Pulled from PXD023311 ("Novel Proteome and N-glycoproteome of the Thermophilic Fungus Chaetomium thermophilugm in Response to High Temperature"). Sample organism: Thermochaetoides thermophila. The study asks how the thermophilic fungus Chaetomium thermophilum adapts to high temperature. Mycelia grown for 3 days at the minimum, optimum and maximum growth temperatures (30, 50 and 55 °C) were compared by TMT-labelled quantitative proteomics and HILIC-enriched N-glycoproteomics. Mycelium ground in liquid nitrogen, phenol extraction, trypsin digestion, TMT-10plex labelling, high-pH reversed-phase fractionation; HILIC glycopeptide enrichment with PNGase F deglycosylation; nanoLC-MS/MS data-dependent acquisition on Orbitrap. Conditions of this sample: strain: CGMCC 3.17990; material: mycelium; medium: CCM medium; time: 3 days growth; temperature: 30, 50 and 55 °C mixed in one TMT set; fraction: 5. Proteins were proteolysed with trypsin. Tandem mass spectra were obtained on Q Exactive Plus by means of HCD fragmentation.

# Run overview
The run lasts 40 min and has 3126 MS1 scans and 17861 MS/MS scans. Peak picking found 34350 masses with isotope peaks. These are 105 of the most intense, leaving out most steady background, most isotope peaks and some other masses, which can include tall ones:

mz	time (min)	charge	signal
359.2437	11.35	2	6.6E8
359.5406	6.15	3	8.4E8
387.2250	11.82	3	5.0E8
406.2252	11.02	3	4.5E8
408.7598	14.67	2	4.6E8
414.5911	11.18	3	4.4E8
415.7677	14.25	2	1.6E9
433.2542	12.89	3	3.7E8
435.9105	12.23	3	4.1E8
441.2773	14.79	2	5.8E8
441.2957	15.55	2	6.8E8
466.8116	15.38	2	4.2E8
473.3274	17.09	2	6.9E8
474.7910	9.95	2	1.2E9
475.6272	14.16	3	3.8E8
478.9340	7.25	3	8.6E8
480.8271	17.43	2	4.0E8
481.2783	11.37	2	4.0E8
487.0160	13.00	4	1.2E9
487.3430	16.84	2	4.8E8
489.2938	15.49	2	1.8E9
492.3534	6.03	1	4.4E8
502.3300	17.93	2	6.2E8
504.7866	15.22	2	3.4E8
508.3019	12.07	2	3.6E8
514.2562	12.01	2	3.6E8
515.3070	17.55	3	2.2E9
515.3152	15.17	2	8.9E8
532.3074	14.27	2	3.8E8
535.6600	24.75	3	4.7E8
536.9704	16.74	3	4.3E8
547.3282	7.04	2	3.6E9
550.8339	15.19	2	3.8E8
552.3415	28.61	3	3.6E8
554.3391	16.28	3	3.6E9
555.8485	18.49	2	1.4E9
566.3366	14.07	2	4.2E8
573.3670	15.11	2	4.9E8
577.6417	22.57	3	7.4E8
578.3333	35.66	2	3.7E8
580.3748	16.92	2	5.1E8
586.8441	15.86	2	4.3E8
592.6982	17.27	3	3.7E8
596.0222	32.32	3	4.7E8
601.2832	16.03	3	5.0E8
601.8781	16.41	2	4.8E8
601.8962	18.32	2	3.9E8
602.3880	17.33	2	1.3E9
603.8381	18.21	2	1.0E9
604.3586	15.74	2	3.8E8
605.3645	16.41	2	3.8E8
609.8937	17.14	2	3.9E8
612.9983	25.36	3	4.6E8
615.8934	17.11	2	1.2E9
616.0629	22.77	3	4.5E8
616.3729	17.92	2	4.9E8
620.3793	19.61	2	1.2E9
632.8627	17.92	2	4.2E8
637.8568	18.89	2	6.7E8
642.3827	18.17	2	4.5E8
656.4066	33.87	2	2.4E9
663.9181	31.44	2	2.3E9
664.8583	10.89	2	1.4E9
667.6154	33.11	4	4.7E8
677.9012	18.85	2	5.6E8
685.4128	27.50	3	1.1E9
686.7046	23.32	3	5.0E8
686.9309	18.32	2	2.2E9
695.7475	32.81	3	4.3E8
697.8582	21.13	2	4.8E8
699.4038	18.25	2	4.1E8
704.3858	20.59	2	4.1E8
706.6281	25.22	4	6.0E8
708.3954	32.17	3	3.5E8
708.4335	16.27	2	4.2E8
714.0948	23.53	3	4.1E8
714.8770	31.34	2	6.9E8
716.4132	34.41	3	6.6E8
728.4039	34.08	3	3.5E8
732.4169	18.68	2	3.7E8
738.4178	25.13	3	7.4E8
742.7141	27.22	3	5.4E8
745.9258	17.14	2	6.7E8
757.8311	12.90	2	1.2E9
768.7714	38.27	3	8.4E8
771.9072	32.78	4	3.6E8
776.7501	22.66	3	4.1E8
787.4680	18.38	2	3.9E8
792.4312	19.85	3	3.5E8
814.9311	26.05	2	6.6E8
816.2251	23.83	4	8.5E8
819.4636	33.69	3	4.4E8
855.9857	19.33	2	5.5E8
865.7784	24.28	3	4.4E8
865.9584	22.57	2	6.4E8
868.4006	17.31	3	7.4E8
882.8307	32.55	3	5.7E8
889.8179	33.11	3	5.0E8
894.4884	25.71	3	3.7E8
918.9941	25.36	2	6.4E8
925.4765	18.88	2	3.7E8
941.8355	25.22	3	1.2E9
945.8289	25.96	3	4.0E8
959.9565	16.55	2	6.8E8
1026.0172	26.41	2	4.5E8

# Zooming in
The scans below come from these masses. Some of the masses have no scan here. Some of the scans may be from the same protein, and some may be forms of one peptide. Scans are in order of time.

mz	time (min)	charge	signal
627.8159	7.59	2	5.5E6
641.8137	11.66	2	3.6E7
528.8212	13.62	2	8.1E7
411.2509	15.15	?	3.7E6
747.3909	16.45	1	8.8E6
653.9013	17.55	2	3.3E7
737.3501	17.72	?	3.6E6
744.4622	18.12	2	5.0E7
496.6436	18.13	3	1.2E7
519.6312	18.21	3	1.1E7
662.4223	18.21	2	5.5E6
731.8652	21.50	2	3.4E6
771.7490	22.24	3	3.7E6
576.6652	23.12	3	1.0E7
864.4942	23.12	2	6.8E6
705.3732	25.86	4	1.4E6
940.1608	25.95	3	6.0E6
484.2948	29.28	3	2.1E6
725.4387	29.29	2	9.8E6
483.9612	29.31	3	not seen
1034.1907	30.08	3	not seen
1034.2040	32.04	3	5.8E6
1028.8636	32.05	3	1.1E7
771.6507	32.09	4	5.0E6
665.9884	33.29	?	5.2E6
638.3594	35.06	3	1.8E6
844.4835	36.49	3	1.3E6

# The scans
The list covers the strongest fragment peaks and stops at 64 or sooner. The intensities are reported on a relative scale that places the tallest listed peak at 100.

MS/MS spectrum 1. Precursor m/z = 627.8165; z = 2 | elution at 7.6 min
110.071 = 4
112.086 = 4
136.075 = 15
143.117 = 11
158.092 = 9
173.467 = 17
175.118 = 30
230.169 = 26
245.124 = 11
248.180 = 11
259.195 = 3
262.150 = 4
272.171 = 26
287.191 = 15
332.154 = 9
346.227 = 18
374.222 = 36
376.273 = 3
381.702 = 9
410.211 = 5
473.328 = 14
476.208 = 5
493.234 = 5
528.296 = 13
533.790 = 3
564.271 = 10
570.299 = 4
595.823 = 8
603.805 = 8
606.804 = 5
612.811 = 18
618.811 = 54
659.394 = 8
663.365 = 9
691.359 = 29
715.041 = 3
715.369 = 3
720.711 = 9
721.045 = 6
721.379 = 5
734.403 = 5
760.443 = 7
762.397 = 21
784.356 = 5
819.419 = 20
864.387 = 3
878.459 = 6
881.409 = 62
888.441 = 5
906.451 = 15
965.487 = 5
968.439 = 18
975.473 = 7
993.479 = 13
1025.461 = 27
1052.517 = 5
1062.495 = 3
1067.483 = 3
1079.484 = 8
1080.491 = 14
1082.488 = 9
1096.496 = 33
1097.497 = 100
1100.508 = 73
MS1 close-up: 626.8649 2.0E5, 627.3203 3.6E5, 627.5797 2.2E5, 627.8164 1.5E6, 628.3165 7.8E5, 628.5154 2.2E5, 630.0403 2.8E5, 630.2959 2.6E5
Ion assignments:
112.086  imm(R-NH3)
136.075  imm(Y)
158.092  y1-NH3
175.118  y1
230.169  intact tag
245.124  y2-NH3
259.195  a1
262.150  y2
287.191  b1
332.154  y3-NH3
346.227  a2
374.222  b2
476.208  y5-NH3
493.234  y5
528.296  b4
564.271  y6
618.811  parent-H2O²⁺
663.365  a5
691.359  b5
734.403  a6
762.397  b6
784.356  y8
819.419  b7
864.387  y9-NH3
878.459  a8
881.409  y9
888.441  b8-H2O
906.451  b8
965.487  a9
968.439  y10
975.473  b9-H2O
993.479  b9
1062.495  b10-H2O
Candidate: (+229.16)-GSPGYAGSSSR, 99%
Source protein: Sorting nexin-4 (CTHT_0073420, G0SHU6, Chaetomium thermophilum)

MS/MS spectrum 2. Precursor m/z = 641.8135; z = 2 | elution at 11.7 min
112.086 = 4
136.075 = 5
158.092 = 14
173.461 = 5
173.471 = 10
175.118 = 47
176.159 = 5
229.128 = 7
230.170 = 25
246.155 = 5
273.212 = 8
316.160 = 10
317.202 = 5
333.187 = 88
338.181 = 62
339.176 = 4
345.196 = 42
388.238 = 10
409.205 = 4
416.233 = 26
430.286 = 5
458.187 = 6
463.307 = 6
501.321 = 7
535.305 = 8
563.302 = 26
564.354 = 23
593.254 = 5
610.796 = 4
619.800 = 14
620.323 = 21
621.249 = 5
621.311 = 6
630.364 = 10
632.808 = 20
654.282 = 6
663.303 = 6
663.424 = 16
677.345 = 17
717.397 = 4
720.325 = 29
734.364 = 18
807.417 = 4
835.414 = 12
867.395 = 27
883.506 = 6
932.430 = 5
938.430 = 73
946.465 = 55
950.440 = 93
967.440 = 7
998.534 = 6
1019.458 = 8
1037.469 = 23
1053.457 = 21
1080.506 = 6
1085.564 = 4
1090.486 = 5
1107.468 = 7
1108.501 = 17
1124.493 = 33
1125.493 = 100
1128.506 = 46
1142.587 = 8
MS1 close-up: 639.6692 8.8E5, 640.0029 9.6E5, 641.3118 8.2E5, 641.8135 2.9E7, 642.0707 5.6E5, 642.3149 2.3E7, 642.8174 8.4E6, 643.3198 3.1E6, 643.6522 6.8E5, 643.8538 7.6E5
Ion assignments:
112.086  imm(R-NH3)
158.092  y1-NH3
175.118  y1
229.128  y2-NH3
230.170  intact tag
246.155  y2
316.160  y3-NH3
317.202  a1
333.187  y3
345.196  b1
388.238  a2
416.233  b2
535.305  a3
563.302  b3
620.323  b4
632.808  parent-H2O²⁺
663.303  y7
677.345  b5
720.325  y8
734.364  b6
807.417  a7
835.414  b7
867.395  y9
932.430  b8-H2O
938.430  y10
950.440  b8
1019.458  b9-H2O
1037.469  b9
1080.506  a10
1108.501  b10
Candidate: (+229.16)-DAFGGGTDSAR, 99%
Source protein: J domain-containing protein (CTHT_0065710, G0SGB3, Chaetomium thermophilum)
Further peaks fit a co-eluting peptide: (+229.16)-SIAESNDYR/2 at m/z 642.32, with y2 338.181, b2 430.286, b3 501.321, b4 630.364, y5 654.282, b5 717.397, b7 946.465, y8 967.440

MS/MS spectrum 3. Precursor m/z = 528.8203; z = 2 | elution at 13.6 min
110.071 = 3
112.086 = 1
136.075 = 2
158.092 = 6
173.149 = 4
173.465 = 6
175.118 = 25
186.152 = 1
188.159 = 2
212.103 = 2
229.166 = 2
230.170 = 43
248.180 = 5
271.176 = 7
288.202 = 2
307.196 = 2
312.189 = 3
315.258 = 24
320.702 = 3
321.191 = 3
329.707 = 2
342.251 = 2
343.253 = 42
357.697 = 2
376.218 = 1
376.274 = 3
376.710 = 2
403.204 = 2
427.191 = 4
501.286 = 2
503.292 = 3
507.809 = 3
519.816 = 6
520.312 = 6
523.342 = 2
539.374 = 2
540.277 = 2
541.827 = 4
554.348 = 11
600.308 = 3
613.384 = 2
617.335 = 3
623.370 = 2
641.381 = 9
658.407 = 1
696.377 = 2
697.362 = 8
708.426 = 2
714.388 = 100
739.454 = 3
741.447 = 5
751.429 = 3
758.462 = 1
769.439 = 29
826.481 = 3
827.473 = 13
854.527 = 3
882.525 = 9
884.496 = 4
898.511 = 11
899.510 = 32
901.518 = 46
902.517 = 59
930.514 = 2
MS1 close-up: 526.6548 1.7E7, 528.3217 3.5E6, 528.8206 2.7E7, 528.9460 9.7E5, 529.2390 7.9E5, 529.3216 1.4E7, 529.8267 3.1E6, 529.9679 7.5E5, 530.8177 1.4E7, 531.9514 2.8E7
Ion assignments:
112.086  imm(R-NH3)
158.092  y1-NH3
175.118  y1
212.103  int. PN
230.170  intact tag
271.176  y2-NH3
288.202  y2
315.258  a1
343.253  b1
357.697  y6²⁺
427.191  int. PNSQ
503.292  y4
519.816  parent-H2O²⁺
520.312  parent-NH3²⁺
540.277  int. PNSQI
554.348  b3
600.308  y5-NH3
613.384  a4
617.335  y5
623.370  b4-H2O
641.381  b4
696.377  y6-H2O
697.362  y6-NH3
714.388  y6
741.447  a5
751.429  b5-H2O
769.439  b5
854.527  a6
882.525  b6
Candidate: (+229.16)-LPNSQIR, 99%
Source protein: Pantoate--beta-alanine ligase (CTHT_0031170, G0S4J3, Chaetomium thermophilum)

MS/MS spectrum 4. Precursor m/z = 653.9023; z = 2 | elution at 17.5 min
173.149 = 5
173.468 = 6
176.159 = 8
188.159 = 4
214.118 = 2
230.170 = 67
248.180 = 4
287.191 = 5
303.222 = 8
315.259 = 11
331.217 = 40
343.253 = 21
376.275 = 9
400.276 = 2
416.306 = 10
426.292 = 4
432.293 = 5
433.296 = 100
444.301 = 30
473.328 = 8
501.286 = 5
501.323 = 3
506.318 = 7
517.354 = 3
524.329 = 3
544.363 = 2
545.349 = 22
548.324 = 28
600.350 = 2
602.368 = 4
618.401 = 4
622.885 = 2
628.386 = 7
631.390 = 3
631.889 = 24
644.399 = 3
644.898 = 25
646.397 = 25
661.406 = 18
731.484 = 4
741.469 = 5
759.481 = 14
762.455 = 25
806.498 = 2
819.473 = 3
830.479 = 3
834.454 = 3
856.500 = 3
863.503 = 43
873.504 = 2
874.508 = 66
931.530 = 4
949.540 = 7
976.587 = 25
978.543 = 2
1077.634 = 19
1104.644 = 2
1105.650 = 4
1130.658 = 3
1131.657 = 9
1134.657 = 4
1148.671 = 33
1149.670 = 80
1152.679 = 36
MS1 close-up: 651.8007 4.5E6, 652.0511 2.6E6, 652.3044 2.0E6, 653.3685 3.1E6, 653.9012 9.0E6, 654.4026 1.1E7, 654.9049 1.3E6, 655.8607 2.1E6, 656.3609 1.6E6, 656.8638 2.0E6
Ion assignments:
230.170  intact tag
303.222  a1
331.217  b1
376.275  y1
416.306  a2
426.292  b2-H2O
433.296  y2
444.301  b2
517.354  a3
545.349  b3
548.324  y3
618.401  a4
628.386  b4-H2O
644.898  parent-H2O²⁺
646.397  b4
661.406  y4
731.484  a5
741.469  b5-H2O
759.481  b5
762.455  y5
856.500  b6-H2O
863.503  y6
874.508  b6
931.530  b7
976.587  y7
Candidate: (+229.16)-TITTIDGK(+229.16), 99%
Source protein: J domain-containing protein (CTHT_0065710, G0SGB3, Chaetomium thermophilum)
Further peaks fit a co-eluting peptide: (+229.16)-VGDVYAPK(+229.16)/2 at m/z 653.89, with y2 473.328, b3 501.286, y3 544.363, y5 806.498, b6 834.454, y7 978.543

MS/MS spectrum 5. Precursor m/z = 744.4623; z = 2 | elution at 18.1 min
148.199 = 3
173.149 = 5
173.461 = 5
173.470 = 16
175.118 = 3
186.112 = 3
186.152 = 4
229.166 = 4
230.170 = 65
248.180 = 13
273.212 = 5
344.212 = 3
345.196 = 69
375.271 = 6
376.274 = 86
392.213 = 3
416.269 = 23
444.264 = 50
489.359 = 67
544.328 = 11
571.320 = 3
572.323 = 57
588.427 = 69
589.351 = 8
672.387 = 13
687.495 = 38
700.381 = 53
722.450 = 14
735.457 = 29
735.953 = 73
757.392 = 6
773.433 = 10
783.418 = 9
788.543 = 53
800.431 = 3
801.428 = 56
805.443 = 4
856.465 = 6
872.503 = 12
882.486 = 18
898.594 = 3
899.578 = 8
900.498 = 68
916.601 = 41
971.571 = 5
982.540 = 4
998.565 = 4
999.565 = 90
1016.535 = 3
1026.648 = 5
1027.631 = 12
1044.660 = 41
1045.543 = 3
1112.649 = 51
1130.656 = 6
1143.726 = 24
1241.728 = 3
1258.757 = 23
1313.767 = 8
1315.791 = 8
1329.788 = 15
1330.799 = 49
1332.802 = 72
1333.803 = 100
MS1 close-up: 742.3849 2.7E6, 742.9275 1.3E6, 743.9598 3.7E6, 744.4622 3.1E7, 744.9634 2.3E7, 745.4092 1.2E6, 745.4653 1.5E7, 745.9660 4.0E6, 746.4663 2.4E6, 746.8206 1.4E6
Ion assignments:
230.170  intact tag
345.196  b1
376.274  y1
416.269  a2
444.264  b2
489.359  y2
544.328  a3
572.323  b3
588.427  y3
672.387  a4
687.495  y4
700.381  b4
735.457  parent-H2O²⁺
735.953  parent-NH3²⁺
773.433  a5
783.418  b5-H2O
788.543  y5
801.428  b5
872.503  a6
882.486  b6-H2O
898.594  y6-H2O
899.578  y6-NH3
900.498  b6
916.601  y6
971.571  a7
982.540  b7-NH3
999.565  b7
1026.648  y7-H2O
1027.631  y7-NH3
1044.660  y7
1112.649  b8
1143.726  y8
Candidate: (+229.16)-DVQQTVVIK(+229.16), 99%
Source protein: Pantoate--beta-alanine ligase (CTHT_0031170, G0S4J3, Chaetomium thermophilum)

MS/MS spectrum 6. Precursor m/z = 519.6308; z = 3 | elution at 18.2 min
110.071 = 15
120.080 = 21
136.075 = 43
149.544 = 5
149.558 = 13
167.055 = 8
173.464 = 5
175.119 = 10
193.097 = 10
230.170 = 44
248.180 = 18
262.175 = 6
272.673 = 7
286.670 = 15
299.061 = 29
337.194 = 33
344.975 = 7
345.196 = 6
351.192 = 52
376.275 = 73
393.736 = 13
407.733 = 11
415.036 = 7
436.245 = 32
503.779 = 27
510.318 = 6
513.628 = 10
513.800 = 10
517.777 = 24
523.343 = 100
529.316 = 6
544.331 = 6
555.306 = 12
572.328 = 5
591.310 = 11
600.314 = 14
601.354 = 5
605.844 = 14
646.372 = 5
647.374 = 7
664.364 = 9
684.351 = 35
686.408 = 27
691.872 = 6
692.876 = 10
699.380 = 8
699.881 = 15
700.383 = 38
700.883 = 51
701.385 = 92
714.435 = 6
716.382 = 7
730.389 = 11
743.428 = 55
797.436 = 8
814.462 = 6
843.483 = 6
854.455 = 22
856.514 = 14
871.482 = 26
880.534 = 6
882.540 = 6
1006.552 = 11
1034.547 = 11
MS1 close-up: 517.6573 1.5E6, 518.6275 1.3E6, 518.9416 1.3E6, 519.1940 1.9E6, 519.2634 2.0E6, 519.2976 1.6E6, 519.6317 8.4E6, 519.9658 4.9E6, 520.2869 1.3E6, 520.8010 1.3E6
Ion assignments:
120.080  imm(F)
136.075  imm(Y)
230.170  intact tag
262.175  y2²⁺
286.670  b3²⁺
351.192  b4²⁺
376.275  y1
407.733  b5²⁺
436.245  b6²⁺
513.628  parent-H2O³⁺
517.777  b7²⁺
523.343  y2
555.306  b3-NH3
572.328  b3
591.310  b8²⁺
684.351  b4-NH3
686.408  y3
701.385  b4
743.428  y4
797.436  b5-NH3
814.462  b5
843.483  a6
854.455  b6-NH3
856.514  y5
871.482  b6
1006.552  a7
1034.547  b7
Candidate: (+229.16)-RGEELGYFK(+229.16), 99%
Source protein: Phosphatidylserine decarboxylase proenzyme 2 (PSD2, G0SDP0, Chaetomium thermophilum)

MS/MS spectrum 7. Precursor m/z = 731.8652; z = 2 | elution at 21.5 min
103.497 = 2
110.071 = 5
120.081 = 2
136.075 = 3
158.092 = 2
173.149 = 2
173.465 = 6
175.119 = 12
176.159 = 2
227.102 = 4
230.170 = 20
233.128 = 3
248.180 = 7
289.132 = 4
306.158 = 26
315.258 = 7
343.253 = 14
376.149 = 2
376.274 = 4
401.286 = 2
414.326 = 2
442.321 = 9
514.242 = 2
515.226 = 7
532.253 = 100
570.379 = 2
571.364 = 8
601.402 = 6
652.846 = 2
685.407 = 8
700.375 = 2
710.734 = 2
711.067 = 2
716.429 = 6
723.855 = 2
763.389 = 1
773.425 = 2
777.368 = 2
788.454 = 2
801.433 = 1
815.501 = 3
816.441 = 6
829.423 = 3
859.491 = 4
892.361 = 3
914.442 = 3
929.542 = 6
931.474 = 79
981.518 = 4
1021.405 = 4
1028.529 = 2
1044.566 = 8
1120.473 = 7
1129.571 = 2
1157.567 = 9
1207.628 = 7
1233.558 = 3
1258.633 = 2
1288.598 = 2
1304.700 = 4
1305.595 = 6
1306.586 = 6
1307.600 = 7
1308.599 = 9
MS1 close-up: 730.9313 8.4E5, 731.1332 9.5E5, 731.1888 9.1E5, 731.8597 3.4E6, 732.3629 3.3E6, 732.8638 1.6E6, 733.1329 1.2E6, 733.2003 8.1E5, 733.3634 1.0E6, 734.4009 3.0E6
Ion assignments:
158.092  y1-NH3
175.119  y1
227.102  int. PE
230.170  intact tag
289.132  y2-NH3
306.158  y2
315.258  a1
343.253  b1
414.326  a2
442.321  b2
514.242  y4-H2O
515.226  y4-NH3
532.253  y4
571.364  b3
685.407  b4
788.454  a5
816.441  b5
892.361  y7
914.442  b6-NH3
931.474  b6
1021.405  y8
1028.529  b7
1120.473  y9
1129.571  a8
1157.567  b8
1288.598  b9
Candidate: (+229.16)-LVENMDPEMR, 99%
Source protein: ER membrane protein complex subunit 7 beta-sandwich domain-containing protein (CTHT_0008590, G0S035, Chaetomium thermophilum)

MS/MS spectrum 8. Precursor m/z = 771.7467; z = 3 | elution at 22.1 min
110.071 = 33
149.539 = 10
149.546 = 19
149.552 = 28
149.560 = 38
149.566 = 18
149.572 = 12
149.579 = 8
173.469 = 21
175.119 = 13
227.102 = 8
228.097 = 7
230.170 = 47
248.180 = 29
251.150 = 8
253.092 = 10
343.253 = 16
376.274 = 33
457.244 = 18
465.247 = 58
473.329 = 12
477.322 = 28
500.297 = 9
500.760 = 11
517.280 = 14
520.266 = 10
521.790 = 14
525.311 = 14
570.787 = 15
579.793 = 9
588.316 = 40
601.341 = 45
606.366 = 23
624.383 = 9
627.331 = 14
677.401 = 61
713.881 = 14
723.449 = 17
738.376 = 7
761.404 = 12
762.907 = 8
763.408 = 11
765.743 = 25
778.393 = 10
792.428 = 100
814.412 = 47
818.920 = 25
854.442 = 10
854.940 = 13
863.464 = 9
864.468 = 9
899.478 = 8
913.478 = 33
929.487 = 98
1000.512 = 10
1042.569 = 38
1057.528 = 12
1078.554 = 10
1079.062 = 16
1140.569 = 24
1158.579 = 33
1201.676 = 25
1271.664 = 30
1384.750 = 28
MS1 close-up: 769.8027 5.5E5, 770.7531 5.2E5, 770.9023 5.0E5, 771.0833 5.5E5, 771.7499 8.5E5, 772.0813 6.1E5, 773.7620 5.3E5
Ion assignments:
110.071  imm(H)
227.102  int. PE
230.170  intact tag
251.150  int. IH
253.092  int. HD
376.274  y1
465.247  y6²⁺
477.322  y2
517.280  b3
521.790  y7²⁺
588.316  b4
606.366  y3
677.401  y4
761.404  b13²⁺
765.743  parent-H2O³⁺
792.428  y5
814.412  b6
818.920  b14²⁺
854.442  b15²⁺
854.940  b15²⁺ 13C
863.464  y14²⁺
913.478  b7
929.487  y6
1000.512  b8
1042.569  y7
1057.528  b9
1140.569  b10-H2O
1158.579  b10
1271.664  b11
1384.750  b12
Candidate: (+229.16)-ASEAPEVSGTIIHDAETK(+229.16), 99%
Source protein: ZW10 C-terminal helical domain-containing protein (CTHT_0066190, G0SGF9, Chaetomium thermophilum)

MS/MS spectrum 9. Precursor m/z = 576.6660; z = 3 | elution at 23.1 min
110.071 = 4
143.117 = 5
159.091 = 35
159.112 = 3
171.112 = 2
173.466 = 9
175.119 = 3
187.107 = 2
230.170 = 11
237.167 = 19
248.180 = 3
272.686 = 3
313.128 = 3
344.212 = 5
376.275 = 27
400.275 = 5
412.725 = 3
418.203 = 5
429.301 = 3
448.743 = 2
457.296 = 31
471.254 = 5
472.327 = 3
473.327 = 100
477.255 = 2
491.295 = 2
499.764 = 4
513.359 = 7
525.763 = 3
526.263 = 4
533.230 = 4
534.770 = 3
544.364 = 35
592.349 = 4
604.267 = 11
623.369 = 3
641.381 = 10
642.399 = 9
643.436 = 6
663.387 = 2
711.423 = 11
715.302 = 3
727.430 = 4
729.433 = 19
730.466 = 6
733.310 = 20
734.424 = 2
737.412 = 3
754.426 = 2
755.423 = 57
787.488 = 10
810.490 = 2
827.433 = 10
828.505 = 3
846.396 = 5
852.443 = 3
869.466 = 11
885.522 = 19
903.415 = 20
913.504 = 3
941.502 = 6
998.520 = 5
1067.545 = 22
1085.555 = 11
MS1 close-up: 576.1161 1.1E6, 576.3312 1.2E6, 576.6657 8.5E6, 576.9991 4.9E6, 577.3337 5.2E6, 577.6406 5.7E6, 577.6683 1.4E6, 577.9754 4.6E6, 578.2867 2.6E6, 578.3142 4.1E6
Ion assignments:
143.117  int. VA-CO
159.091  imm(W)
159.112  int. SV-CO
171.112  int. VA
187.107  int. SV
230.170  intact tag
237.167  y2²⁺
272.686  y3²⁺
344.212  b1
376.275  y1
429.301  a2
457.296  b2
473.327  y2
544.364  y3
623.369  b4-H2O
641.381  b4
643.436  y4
727.430  a5
730.466  y5
737.412  b5-H2O
755.423  b5
787.488  y6
913.504  a6
941.502  b6
998.520  b7
1067.545  b8-H2O
1085.555  b8
Candidate: (+229.16)-NLPSNWGSVAPK(+229.16), 99%
Source protein: Hydrolase-like protein (CTHT_0039210, G0S3X4, Chaetomium thermophilum)
Further peaks fit a co-eluting peptide: (+229.16)-AVLESVGIEADNER/3 at m/z 577.64, with y1 175.119, b2 400.275, y3 418.203, b3 513.359, y4 533.230, y5 604.267, b4 642.399, b5 729.433, y6 733.310, b6 828.505, y7 846.396, b7 885.522, y8 903.415

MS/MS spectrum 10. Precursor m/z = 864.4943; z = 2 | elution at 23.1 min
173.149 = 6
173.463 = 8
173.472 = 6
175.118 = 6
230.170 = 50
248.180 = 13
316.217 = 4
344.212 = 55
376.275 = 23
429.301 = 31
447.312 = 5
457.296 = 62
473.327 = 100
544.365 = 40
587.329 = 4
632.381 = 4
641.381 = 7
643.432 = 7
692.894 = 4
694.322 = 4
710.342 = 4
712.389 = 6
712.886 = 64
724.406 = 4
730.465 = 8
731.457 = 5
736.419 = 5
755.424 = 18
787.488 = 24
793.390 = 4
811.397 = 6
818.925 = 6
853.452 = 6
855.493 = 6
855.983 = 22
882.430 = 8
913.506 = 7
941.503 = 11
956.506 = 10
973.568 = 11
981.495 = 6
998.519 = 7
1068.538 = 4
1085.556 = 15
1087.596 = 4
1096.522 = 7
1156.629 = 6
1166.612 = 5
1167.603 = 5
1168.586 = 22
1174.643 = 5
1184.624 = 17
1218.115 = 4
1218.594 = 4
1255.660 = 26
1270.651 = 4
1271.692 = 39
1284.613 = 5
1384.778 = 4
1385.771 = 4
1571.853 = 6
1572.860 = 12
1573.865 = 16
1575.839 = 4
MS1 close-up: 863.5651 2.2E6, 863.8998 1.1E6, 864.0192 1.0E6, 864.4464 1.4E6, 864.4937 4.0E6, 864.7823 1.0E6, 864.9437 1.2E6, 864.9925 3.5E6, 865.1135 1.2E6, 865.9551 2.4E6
Same neutral mass as scan 9, at another charge and at about the same time. The peaks in common include scan 9's b7, b8, y1, y2, y3, y4, y5 and y6.
Ion assignments:
230.170  intact tag
316.217  a1
344.212  b1
376.275  y1
429.301  a2
457.296  b2
473.327  y2
544.365  y3
641.381  b4
643.432  y4
692.894  y11²⁺
730.465  y5
755.424  b5
787.488  y6
855.493  parent-H2O²⁺
855.983  parent-NH3²⁺
913.506  a6
941.503  b6
973.568  y7
981.495  b7-NH3
998.519  b7
1068.538  b8-NH3
1085.556  b8
1156.629  y9-H2O
1166.612  b9-H2O
1167.603  b9-NH3
1174.643  y9
1184.624  b9
1255.660  b10
1271.692  y10
1384.778  y11
1385.771  y11 13C
Candidate: (+229.16)-NLPSNWGSVAPK(+229.16), 99%
Source protein: Hydrolase-like protein (CTHT_0039210, G0S3X4, Chaetomium thermophilum)

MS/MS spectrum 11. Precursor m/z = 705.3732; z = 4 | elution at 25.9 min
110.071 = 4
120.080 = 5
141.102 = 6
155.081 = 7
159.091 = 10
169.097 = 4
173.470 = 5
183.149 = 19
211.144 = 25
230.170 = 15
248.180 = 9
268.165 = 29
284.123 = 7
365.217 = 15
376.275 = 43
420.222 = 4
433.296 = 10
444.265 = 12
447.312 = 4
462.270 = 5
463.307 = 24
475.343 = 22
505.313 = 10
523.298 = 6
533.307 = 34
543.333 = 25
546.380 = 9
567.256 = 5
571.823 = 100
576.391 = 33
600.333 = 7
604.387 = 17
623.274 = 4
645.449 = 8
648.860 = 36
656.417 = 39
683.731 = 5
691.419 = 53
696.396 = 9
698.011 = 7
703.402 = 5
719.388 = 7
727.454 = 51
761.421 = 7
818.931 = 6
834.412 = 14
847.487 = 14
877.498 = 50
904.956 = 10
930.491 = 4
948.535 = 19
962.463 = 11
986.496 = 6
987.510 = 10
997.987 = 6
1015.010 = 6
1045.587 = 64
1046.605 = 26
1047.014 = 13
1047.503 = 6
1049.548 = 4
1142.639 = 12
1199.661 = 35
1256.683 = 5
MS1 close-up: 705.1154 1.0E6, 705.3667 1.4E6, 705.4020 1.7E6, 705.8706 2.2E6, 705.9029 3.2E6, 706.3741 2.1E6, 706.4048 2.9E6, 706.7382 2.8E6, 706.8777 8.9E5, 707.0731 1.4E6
Ion assignments:
159.091  imm(W)
230.170  intact tag
284.123  int. PAD
376.275  y1
444.265  b2
475.343  y2
543.333  b3
604.387  y3
656.417  b4
698.011  y15³⁺
727.454  b5
761.421  y9²⁺
818.931  y10²⁺
847.487  y5
904.956  y12²⁺
962.463  y13²⁺
986.496  b15²⁺
997.987  y14²⁺
1015.010  b16²⁺
1049.548  y7
Candidate: (+229.16)-VDVLAPADGDDK(+229.16)DSN(+0.98)GWEVK(+229.16), 95%
Source protein: ER membrane protein complex subunit 7 beta-sandwich domain-containing protein (CTHT_0008590, G0S035, Chaetomium thermophilum)

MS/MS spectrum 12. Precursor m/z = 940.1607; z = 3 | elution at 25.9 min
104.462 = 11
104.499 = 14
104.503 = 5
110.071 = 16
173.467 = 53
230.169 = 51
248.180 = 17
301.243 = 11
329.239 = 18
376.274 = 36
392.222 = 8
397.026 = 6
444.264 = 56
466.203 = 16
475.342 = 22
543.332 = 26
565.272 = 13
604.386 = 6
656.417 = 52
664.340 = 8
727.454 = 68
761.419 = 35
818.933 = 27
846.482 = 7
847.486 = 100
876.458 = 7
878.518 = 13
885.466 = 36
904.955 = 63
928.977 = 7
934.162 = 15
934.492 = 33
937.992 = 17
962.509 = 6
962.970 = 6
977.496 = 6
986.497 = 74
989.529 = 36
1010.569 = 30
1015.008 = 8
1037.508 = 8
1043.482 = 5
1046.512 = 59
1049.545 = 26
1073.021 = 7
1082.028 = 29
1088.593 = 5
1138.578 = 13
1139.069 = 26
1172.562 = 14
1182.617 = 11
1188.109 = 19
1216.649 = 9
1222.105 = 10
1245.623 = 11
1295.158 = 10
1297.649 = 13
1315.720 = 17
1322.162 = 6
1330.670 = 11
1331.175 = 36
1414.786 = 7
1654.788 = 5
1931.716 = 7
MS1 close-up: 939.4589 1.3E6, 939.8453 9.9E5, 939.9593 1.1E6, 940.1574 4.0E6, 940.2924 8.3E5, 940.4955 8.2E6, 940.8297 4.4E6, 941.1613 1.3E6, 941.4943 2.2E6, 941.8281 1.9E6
Same neutral mass as scan 11, in a different charge state and at about the same time. Shared peaks include that scan's y1, y2, y3, y5, y7, y9²⁺, y10²⁺ and y12²⁺.
Ion assignments:
230.169  intact tag
301.243  a1
329.239  b1
376.274  y1
444.264  b2
475.342  y2
543.332  b3
604.386  y3
656.417  b4
727.454  b5
761.419  y9²⁺
818.933  y10²⁺
847.486  y5
885.466  b13²⁺
904.955  y12²⁺
928.977  b14²⁺
934.162  parent-H2O³⁺
934.492  parent-NH3³⁺
962.509  y6
977.496  b15-H2O²⁺
986.497  b15²⁺
1010.569  b8
1015.008  b16²⁺
1037.508  y15-H2O²⁺
1046.512  y15²⁺
1049.545  y7
1073.021  y16-H2O²⁺
1082.028  y16²⁺
1138.578  y17²⁺
1139.069  y17²⁺ 13C
1172.562  b18²⁺
1182.617  b10
1188.109  y18²⁺
1222.105  b19²⁺
1245.623  y19²⁺
1297.649  b11
Candidate: (+229.16)-VDVLAPADGDDK(+229.16)DSN(+0.98)GWEVK(+229.16), 99%
Source protein: ER membrane protein complex subunit 7 beta-sandwich domain-containing protein (CTHT_0008590, G0S035, Chaetomium thermophilum)

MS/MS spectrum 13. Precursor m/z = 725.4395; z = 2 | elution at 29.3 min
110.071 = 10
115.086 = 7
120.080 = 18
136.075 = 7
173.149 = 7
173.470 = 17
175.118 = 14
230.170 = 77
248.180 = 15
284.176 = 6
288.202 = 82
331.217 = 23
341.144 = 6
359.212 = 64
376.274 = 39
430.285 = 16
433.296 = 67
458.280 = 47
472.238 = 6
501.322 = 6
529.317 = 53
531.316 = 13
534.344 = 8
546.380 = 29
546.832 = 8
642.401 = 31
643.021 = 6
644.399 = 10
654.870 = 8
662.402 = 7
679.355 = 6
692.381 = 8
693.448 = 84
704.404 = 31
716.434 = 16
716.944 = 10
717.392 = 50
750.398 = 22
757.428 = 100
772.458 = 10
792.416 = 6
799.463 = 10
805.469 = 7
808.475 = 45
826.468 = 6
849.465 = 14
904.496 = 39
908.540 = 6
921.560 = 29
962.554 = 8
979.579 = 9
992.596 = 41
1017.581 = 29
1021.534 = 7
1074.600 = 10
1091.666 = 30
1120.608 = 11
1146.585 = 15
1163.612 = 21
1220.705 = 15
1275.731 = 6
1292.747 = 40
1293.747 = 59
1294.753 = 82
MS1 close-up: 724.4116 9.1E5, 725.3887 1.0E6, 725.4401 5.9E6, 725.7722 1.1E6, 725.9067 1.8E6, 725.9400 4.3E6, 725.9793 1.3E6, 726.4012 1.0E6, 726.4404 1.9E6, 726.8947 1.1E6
Ion assignments:
120.080  imm(F)
230.170  intact tag
331.217  a1
359.212  b1
376.274  y1
430.285  a2
433.296  y2
458.280  b2
501.322  a3
529.317  b3
546.380  y3
642.401  b4
693.448  y4
716.434  parent-H2O²⁺
757.428  b5
808.475  y5
904.496  b6
921.560  y6
992.596  y7
1017.581  b7
1074.600  b8
1091.666  y8
Candidate: (+229.16)-EVALDFIGK(+229.16), 99%
Source protein: DNA-directed RNA polymerase subunit beta (CTHT_0045510, G0S9E0, Chaetomium thermophilum)
Further peaks fit a co-eluting peptide: (+229.16)-YQTGAVLFGEPC(+57.02)TNAQHSFFQLVHQGTK(+229.16)/5 at m/z 725.57, with y3 534.344, y4 662.402, b4 679.355, b5 750.398, y5 799.463, b6 849.465, b7 962.554

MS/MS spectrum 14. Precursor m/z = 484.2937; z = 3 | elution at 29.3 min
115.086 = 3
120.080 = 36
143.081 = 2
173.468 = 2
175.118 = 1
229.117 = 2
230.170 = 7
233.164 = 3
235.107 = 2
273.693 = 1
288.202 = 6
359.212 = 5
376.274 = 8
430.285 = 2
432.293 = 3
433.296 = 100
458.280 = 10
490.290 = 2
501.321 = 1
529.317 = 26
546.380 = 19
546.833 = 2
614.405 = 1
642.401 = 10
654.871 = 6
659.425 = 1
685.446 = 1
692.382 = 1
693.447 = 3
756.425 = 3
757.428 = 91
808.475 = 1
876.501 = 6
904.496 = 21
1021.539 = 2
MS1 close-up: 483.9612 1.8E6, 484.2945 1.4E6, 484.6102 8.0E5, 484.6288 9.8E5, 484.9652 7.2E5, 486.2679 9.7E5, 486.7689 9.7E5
Ion assignments:
120.080  imm(F)
229.117  int. LD
230.170  intact tag
273.693  y3²⁺
359.212  b1
376.274  y1
430.285  a2
433.296  y2
458.280  b2
501.321  a3
529.317  b3
546.380  y3
614.405  a4
642.401  b4
693.447  y4
757.428  b5
808.475  y5
876.501  a6
904.496  b6
Candidate: (+229.16)-EVALDFIGK(+229.16) selected as M+1, 99%
Source protein: DNA-directed RNA polymerase subunit beta (CTHT_0045510, G0S9E0, Chaetomium thermophilum)

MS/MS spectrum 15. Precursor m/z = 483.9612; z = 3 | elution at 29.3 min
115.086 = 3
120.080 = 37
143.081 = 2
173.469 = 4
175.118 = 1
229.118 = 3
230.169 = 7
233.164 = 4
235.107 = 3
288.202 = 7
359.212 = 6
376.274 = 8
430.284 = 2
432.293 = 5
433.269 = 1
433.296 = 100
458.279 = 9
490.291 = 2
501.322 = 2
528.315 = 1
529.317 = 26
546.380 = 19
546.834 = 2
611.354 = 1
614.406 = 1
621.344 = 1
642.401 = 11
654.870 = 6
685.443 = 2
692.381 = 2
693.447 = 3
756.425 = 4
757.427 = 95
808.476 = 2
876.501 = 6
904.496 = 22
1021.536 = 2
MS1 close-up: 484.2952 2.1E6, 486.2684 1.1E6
The same neutral mass as scan 13, at another charge and at about the same time. Recurring here: scan 13's b4, b5, b6, y1, y2, y3, y4 and y5.
Ion assignments:
120.080  imm(F)
229.118  int. LD
230.169  intact tag
359.212  b1
376.274  y1
430.284  a2
433.296  y2
458.279  b2
501.322  a3
529.317  b3
546.380  y3
614.406  a4
642.401  b4
693.447  y4
757.427  b5
808.476  y5
876.501  a6
904.496  b6
Candidate: (+229.16)-EVALDFIGK(+229.16), 99%
Source protein: DNA-directed RNA polymerase subunit beta (CTHT_0045510, G0S9E0, Chaetomium thermophilum)

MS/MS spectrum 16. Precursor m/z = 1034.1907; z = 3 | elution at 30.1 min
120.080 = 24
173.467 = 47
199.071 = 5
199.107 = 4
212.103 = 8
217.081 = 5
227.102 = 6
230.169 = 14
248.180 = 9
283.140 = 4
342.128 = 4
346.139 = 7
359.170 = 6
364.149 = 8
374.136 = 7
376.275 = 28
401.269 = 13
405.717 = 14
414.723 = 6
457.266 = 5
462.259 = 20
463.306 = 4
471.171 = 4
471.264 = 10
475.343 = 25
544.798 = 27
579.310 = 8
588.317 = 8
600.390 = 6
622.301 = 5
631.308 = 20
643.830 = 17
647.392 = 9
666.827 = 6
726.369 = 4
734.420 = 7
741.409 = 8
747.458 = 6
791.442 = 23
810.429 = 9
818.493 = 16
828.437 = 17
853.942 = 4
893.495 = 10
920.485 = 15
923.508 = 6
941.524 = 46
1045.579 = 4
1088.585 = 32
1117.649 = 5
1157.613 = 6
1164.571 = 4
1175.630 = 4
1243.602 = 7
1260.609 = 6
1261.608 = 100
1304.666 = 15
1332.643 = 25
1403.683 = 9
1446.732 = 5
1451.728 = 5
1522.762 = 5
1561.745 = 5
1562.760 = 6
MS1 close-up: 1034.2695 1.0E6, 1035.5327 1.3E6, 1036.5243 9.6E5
Ion assignments:
120.080  imm(F)
212.103  int. PGG
230.169  intact tag
283.140  int. PGQ
359.170  int. PGGF
374.136  int. PEM(+15.99)
376.275  y1
463.306  y2
544.798  y8²⁺
600.390  b4
666.827  y11-NH3²⁺
747.458  b5
818.493  b6
1088.585  y8
1117.649  b9
1332.643  y11-NH3
1446.732  y12
Candidate: (+229.16)-ISAVFAPTTPEM(+15.99)YPGGFPGQEVDSK(+229.16) selected as M+1, 80%
Source protein: Pantoate--beta-alanine ligase (CTHT_0031170, G0S4J3, Chaetomium thermophilum), if the peptide is right

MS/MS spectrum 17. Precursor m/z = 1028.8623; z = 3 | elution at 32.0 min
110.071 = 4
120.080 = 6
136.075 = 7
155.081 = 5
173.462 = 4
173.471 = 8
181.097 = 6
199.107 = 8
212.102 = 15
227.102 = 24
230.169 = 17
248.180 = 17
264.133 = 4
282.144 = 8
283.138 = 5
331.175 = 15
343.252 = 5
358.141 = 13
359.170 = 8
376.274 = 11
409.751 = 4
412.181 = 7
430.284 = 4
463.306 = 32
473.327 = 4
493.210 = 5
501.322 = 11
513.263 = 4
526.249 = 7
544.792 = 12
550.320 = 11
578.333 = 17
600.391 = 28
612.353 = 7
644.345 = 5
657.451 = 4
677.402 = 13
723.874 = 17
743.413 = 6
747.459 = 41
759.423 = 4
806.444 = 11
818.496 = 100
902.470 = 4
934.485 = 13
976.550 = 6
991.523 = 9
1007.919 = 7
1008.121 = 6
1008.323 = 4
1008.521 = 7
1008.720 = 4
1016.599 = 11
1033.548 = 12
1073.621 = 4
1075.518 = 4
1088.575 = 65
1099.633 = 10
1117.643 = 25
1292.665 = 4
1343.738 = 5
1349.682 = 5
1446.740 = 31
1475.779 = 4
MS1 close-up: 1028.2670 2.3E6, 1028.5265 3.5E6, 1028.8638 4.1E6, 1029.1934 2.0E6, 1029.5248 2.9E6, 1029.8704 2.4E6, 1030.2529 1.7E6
Ion assignments:
120.080  imm(F)
136.075  imm(Y)
155.081  int. PG
181.097  int. PT-H2O
199.107  int. PT
212.102  int. PGG
227.102  int. PE
230.169  intact tag
283.138  int. PGQ
343.252  b1
358.141  int. PEM
359.170  int. PGGF
376.274  y1
412.181  int. PGQE
430.284  b2
463.306  y2
473.327  a3
501.322  b3
526.249  int. PTTPE
544.792  y8²⁺
578.333  y3
600.391  b4
677.402  y4
723.874  y12²⁺
747.459  b5
806.444  y5
818.496  b6
991.523  y7
1016.599  b8
1088.575  y8
1099.633  b9-H2O
1117.643  b9
1292.665  y10
1343.738  b11
1349.682  y11
1446.740  y12
Candidate: (+229.16)-ISAVFAPTTPEMYPGGFPGQEVDSK(+229.16) selected as M+1, 99%
Source protein: Pantoate--beta-alanine ligase (CTHT_0031170, G0S4J3, Chaetomium thermophilum)

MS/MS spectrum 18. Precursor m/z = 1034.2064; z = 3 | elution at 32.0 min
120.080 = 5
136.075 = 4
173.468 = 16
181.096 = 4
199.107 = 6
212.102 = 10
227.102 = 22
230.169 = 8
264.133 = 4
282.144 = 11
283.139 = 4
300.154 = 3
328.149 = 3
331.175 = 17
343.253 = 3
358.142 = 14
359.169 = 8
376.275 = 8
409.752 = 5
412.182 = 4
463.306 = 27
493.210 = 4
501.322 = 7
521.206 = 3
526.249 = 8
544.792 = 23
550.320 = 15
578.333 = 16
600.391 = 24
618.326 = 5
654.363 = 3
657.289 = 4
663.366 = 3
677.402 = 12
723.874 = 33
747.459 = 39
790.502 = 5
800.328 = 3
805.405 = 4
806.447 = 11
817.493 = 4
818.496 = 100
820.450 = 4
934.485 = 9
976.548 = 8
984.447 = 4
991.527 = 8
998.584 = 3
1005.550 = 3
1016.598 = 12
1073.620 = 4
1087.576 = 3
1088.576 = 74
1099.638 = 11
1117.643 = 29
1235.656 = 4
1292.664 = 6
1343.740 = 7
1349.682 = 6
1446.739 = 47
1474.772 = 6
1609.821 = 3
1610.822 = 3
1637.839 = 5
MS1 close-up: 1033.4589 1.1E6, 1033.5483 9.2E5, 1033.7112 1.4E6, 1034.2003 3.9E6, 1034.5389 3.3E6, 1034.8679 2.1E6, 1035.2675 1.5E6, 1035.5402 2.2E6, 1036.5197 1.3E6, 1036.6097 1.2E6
Ion assignments:
120.080  imm(F)
136.075  imm(Y)
181.096  int. PT-H2O
199.107  int. PT
212.102  int. PGG
227.102  int. PE
230.169  intact tag
282.144  int. PTT-H2O
283.139  int. PGQ
300.154  int. PTT
328.149  int. TPE
343.253  b1
359.169  int. PGGF
376.275  y1
412.182  int. PGQE
463.306  y2
501.322  b3
526.249  int. PTTPE
544.792  y8²⁺
578.333  y3
600.391  b4
618.326  y9²⁺
677.402  y4
723.874  y12²⁺
747.459  b5
790.502  a6
805.405  y13²⁺
806.447  y5
818.496  b6
991.527  y7
998.584  b8-H2O
1016.598  b8
1088.576  y8
1099.638  b9-H2O
1117.643  b9
1292.664  y10
1343.740  b11
1349.682  y11
1446.739  y12
Candidate: (+229.16)-ISAVFAPTTPEM(+15.99)YPGGFPGQEVDSK(+229.16) selected as M+1, 90%
Source protein: Pantoate--beta-alanine ligase (CTHT_0031170, G0S4J3, Chaetomium thermophilum)

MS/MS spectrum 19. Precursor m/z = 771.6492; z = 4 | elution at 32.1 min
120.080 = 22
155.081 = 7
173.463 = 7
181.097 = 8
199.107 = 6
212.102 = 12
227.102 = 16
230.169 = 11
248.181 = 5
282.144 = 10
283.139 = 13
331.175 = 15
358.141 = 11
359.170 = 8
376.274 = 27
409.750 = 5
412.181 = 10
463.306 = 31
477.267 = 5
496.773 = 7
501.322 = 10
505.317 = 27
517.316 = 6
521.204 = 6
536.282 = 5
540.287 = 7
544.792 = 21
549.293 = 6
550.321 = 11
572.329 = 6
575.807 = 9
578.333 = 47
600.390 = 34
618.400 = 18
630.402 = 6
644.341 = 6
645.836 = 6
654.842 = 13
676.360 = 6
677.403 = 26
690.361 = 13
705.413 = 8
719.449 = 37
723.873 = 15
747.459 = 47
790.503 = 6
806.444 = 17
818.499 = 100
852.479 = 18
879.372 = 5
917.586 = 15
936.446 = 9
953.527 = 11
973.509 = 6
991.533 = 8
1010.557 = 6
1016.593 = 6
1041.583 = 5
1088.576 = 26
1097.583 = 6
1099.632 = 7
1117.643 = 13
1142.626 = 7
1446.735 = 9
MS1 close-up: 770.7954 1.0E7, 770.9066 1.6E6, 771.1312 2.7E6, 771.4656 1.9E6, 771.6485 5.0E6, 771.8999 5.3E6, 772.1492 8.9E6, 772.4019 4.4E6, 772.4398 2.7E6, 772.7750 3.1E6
Ion assignments:
120.080  imm(F)
155.081  int. PG
181.097  int. PT-H2O
199.107  int. PT
212.102  int. PGG
227.102  int. PE
230.169  intact tag
283.139  int. PGQ
358.141  int. PEM
359.170  int. PGGF
376.274  y1
412.181  int. PGQE
463.306  y2
501.322  b3
521.204  int. PEMY
536.282  y8-NH3²⁺
544.792  y8²⁺
578.333  y3
600.390  b4
677.403  y4
723.873  y12²⁺
747.459  b5
790.503  a6
806.444  y5
818.499  b6
973.509  y7-H2O
991.533  y7
1016.593  b8
1088.576  y8
1099.632  b9-H2O
1117.643  b9
1446.735  y12
Candidate: (+229.16)-ISAVFAPTTPEMYPGGFPGQEVDSK(+229.16), 99%
Source protein: Pantoate--beta-alanine ligase (CTHT_0031170, G0S4J3, Chaetomium thermophilum)
Further peaks fit a co-eluting peptide: (+229.16)-AFISGFTGSAGTAVVTLEK(+229.16)/3 at m/z 772.10, with y2 505.317, y3 618.400, b5 705.413, y4 719.449, b6 852.479, y6 917.586, b7 953.527, b9 1097.583

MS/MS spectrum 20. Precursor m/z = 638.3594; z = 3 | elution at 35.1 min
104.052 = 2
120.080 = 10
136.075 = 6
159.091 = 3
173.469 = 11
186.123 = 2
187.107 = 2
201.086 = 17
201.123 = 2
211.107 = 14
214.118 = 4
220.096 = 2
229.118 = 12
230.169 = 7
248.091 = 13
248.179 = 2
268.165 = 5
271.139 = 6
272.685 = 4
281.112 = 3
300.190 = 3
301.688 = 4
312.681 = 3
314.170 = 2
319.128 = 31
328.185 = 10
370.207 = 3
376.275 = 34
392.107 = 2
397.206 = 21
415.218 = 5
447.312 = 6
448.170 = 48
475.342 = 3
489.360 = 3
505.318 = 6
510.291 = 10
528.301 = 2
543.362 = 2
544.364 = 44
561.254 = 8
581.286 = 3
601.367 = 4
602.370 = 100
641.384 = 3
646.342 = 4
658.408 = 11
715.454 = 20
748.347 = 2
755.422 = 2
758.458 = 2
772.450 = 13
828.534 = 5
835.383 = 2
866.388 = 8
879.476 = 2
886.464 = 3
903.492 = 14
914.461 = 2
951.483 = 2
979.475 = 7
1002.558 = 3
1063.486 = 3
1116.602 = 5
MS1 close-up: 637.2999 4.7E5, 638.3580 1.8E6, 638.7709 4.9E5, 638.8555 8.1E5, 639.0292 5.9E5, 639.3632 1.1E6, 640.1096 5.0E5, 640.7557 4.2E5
Ion assignments:
104.052  imm(M)
201.123  a2
211.107  b2-H2O
229.118  b2
230.169  intact tag
271.139  int. GVN
272.685  y3²⁺
300.190  a3
328.185  b3
370.207  int. GVNV
376.275  y1
397.206  b4-H2O
415.218  b4
447.312  y2
510.291  b5-H2O
528.301  b5
544.364  y3
641.384  b6
658.408  y4
755.422  y5-NH3
772.450  y5
886.464  y6-NH3
903.492  y6
1002.558  y7
1116.602  y8
Candidate: (+42.01)-SVVSLLGVNVMNNPAK(+229.16), 99%
Source protein: Histone chaperone (CTHT_0016890, G0S2D9, Chaetomium thermophilum)

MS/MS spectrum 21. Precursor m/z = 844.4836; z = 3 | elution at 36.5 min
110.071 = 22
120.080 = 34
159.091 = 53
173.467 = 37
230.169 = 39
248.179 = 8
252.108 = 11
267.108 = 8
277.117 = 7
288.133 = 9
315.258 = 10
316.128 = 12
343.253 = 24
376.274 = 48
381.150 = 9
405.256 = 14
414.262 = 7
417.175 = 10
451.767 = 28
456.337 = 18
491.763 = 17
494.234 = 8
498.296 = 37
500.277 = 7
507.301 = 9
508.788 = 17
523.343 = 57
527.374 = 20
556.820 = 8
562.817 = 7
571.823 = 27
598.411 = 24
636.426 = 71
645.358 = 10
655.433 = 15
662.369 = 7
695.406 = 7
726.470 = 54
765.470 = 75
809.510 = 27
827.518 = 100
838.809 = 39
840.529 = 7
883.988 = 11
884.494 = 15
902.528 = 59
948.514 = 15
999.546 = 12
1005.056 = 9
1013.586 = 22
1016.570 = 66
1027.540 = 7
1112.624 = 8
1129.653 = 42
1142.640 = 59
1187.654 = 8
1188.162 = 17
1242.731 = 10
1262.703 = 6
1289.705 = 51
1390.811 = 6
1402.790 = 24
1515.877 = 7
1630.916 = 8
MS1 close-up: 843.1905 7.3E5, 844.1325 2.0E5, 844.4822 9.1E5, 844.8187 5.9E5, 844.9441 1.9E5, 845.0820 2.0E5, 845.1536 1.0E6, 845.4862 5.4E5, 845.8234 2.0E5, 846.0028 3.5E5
Ion assignments:
110.071  imm(H)
120.080  imm(F)
159.091  imm(W)
230.169  intact tag
252.108  int. NH
267.108  int. HE
277.117  int. EF
288.133  int. TW
315.258  a1
316.128  int. WE
343.253  b1
376.274  y1
381.150  int. NHE
417.175  int. TWE
451.767  y5²⁺
456.337  b2
494.234  int. INHE
500.277  y6-NH3²⁺
508.788  y6²⁺
523.343  y2
527.374  b3
556.820  y7-NH3²⁺
598.411  b4
636.426  y3
655.433  b5
695.406  y9²⁺
726.470  b6
765.470  y4
809.510  b7-H2O
827.518  b7
838.809  parent-NH3³⁺
883.988  b14²⁺
884.494  b14²⁺ 13C
902.528  y5
948.514  b15²⁺
999.546  y6-NH3
1005.056  b16²⁺
1013.586  b8
1016.570  y6
1112.624  y7-NH3
1129.653  y7
1142.640  b9
1242.731  y8
1289.705  b10
1402.790  b11
1515.877  b12
Candidate: (+229.16)-LLAAGATWEFIINHELFK(+229.16), 99%
Source protein: BZIP domain-containing protein (CTHT_0012120, G0S127, Chaetomium thermophilum)

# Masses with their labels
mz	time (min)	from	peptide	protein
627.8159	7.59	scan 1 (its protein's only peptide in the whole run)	(+229.16)-GSPGYAGSSSR	Sorting nexin-4 (G0SHU6) (rests on one peptide)
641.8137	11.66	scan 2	(+229.16)-DAFGGGTDSAR	J domain-containing protein (G0SGB3)
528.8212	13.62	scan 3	(+229.16)-LPNSQIR	Pantoate--beta-alanine ligase (G0S4J3)
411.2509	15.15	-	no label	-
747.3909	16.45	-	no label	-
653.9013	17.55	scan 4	(+229.16)-TITTIDGK(+229.16)	J domain-containing protein (G0SGB3)
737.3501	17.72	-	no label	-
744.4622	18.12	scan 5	(+229.16)-DVQQTVVIK(+229.16)	Pantoate--beta-alanine ligase (G0S4J3)
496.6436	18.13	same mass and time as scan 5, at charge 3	(+229.16)-DVQQTVVIK(+229.16)	Pantoate--beta-alanine ligase (G0S4J3)
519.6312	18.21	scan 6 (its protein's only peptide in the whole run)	(+229.16)-RGEELGYFK(+229.16)	PSD2 (rests on one peptide)
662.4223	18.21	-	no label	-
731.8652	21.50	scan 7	(+229.16)-LVENMDPEMR	ER membrane protein complex subunit 7 beta-sandwich domain-containing protein (G0S035)
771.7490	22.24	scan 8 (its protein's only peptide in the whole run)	(+229.16)-ASEAPEVSGTIIHDAETK(+229.16)	ZW10 C-terminal helical domain-containing protein (G0SGF9) (rests on one peptide)
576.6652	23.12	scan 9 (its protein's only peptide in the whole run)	(+229.16)-NLPSNWGSVAPK(+229.16)	Hydrolase-like protein (G0S3X4) (rests on one peptide)
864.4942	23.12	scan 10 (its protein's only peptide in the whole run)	(+229.16)-NLPSNWGSVAPK(+229.16)	Hydrolase-like protein (G0S3X4) (rests on one peptide)
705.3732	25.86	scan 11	(+229.16)-VDVLAPADGDDK(+229.16)DSN(+0.98)GWEVK(+229.16)	ER membrane protein complex subunit 7 beta-sandwich domain-containing protein (G0S035)
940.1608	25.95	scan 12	(+229.16)-VDVLAPADGDDK(+229.16)DSN(+0.98)GWEVK(+229.16)	ER membrane protein complex subunit 7 beta-sandwich domain-containing protein (G0S035)
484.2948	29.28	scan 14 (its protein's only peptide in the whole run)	(+229.16)-EVALDFIGK(+229.16) selected as M+1	DNA-directed RNA polymerase subunit beta (G0S9E0) (rests on one peptide)
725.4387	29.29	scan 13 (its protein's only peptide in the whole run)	(+229.16)-EVALDFIGK(+229.16)	DNA-directed RNA polymerase subunit beta (G0S9E0) (rests on one peptide)
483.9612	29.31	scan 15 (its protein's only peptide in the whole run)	(+229.16)-EVALDFIGK(+229.16)	DNA-directed RNA polymerase subunit beta (G0S9E0) (rests on one peptide)
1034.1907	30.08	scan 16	(+229.16)-ISAVFAPTTPEM(+15.99)YPGGFPGQEVDSK(+229.16) selected as M+1 (uncertain)	Pantoate--beta-alanine ligase (G0S4J3), if the peptide is right
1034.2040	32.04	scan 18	(+229.16)-ISAVFAPTTPEM(+15.99)YPGGFPGQEVDSK(+229.16) selected as M+1	Pantoate--beta-alanine ligase (G0S4J3)
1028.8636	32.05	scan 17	(+229.16)-ISAVFAPTTPEMYPGGFPGQEVDSK(+229.16) selected as M+1	Pantoate--beta-alanine ligase (G0S4J3)
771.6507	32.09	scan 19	(+229.16)-ISAVFAPTTPEMYPGGFPGQEVDSK(+229.16)	Pantoate--beta-alanine ligase (G0S4J3)
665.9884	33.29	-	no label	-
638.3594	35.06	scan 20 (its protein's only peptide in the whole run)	(+42.01)-SVVSLLGVNVMNNPAK(+229.16)	Histone chaperone (G0S2D9) (rests on one peptide)
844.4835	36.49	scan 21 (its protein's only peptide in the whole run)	(+229.16)-LLAAGATWEFIINHELFK(+229.16)	BZIP domain-containing protein (G0S127) (rests on one peptide)

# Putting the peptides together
- Scans 2 and 4: 2 peptides of J domain-containing protein (CTHT_0065710, G0SGB3, Chaetomium thermophilum). These scans cover residues 177-187 and 305-312 of its 374 residues.
- Scans 3, 5, 17, 18 and 19: 3 peptides of Pantoate--beta-alanine ligase (CTHT_0031170, G0S4J3, Chaetomium thermophilum). These scans cover residues 18-24, 121-145 and 192-200 of its 356 residues. Scan 16 may belong here too.
- Scans 7, 11 and 12: 2 peptides of ER membrane protein complex subunit 7 beta-sandwich domain-containing protein (CTHT_0008590, G0S035, Chaetomium thermophilum). These scans cover residues 101-120 and 194-203 of its 256 residues.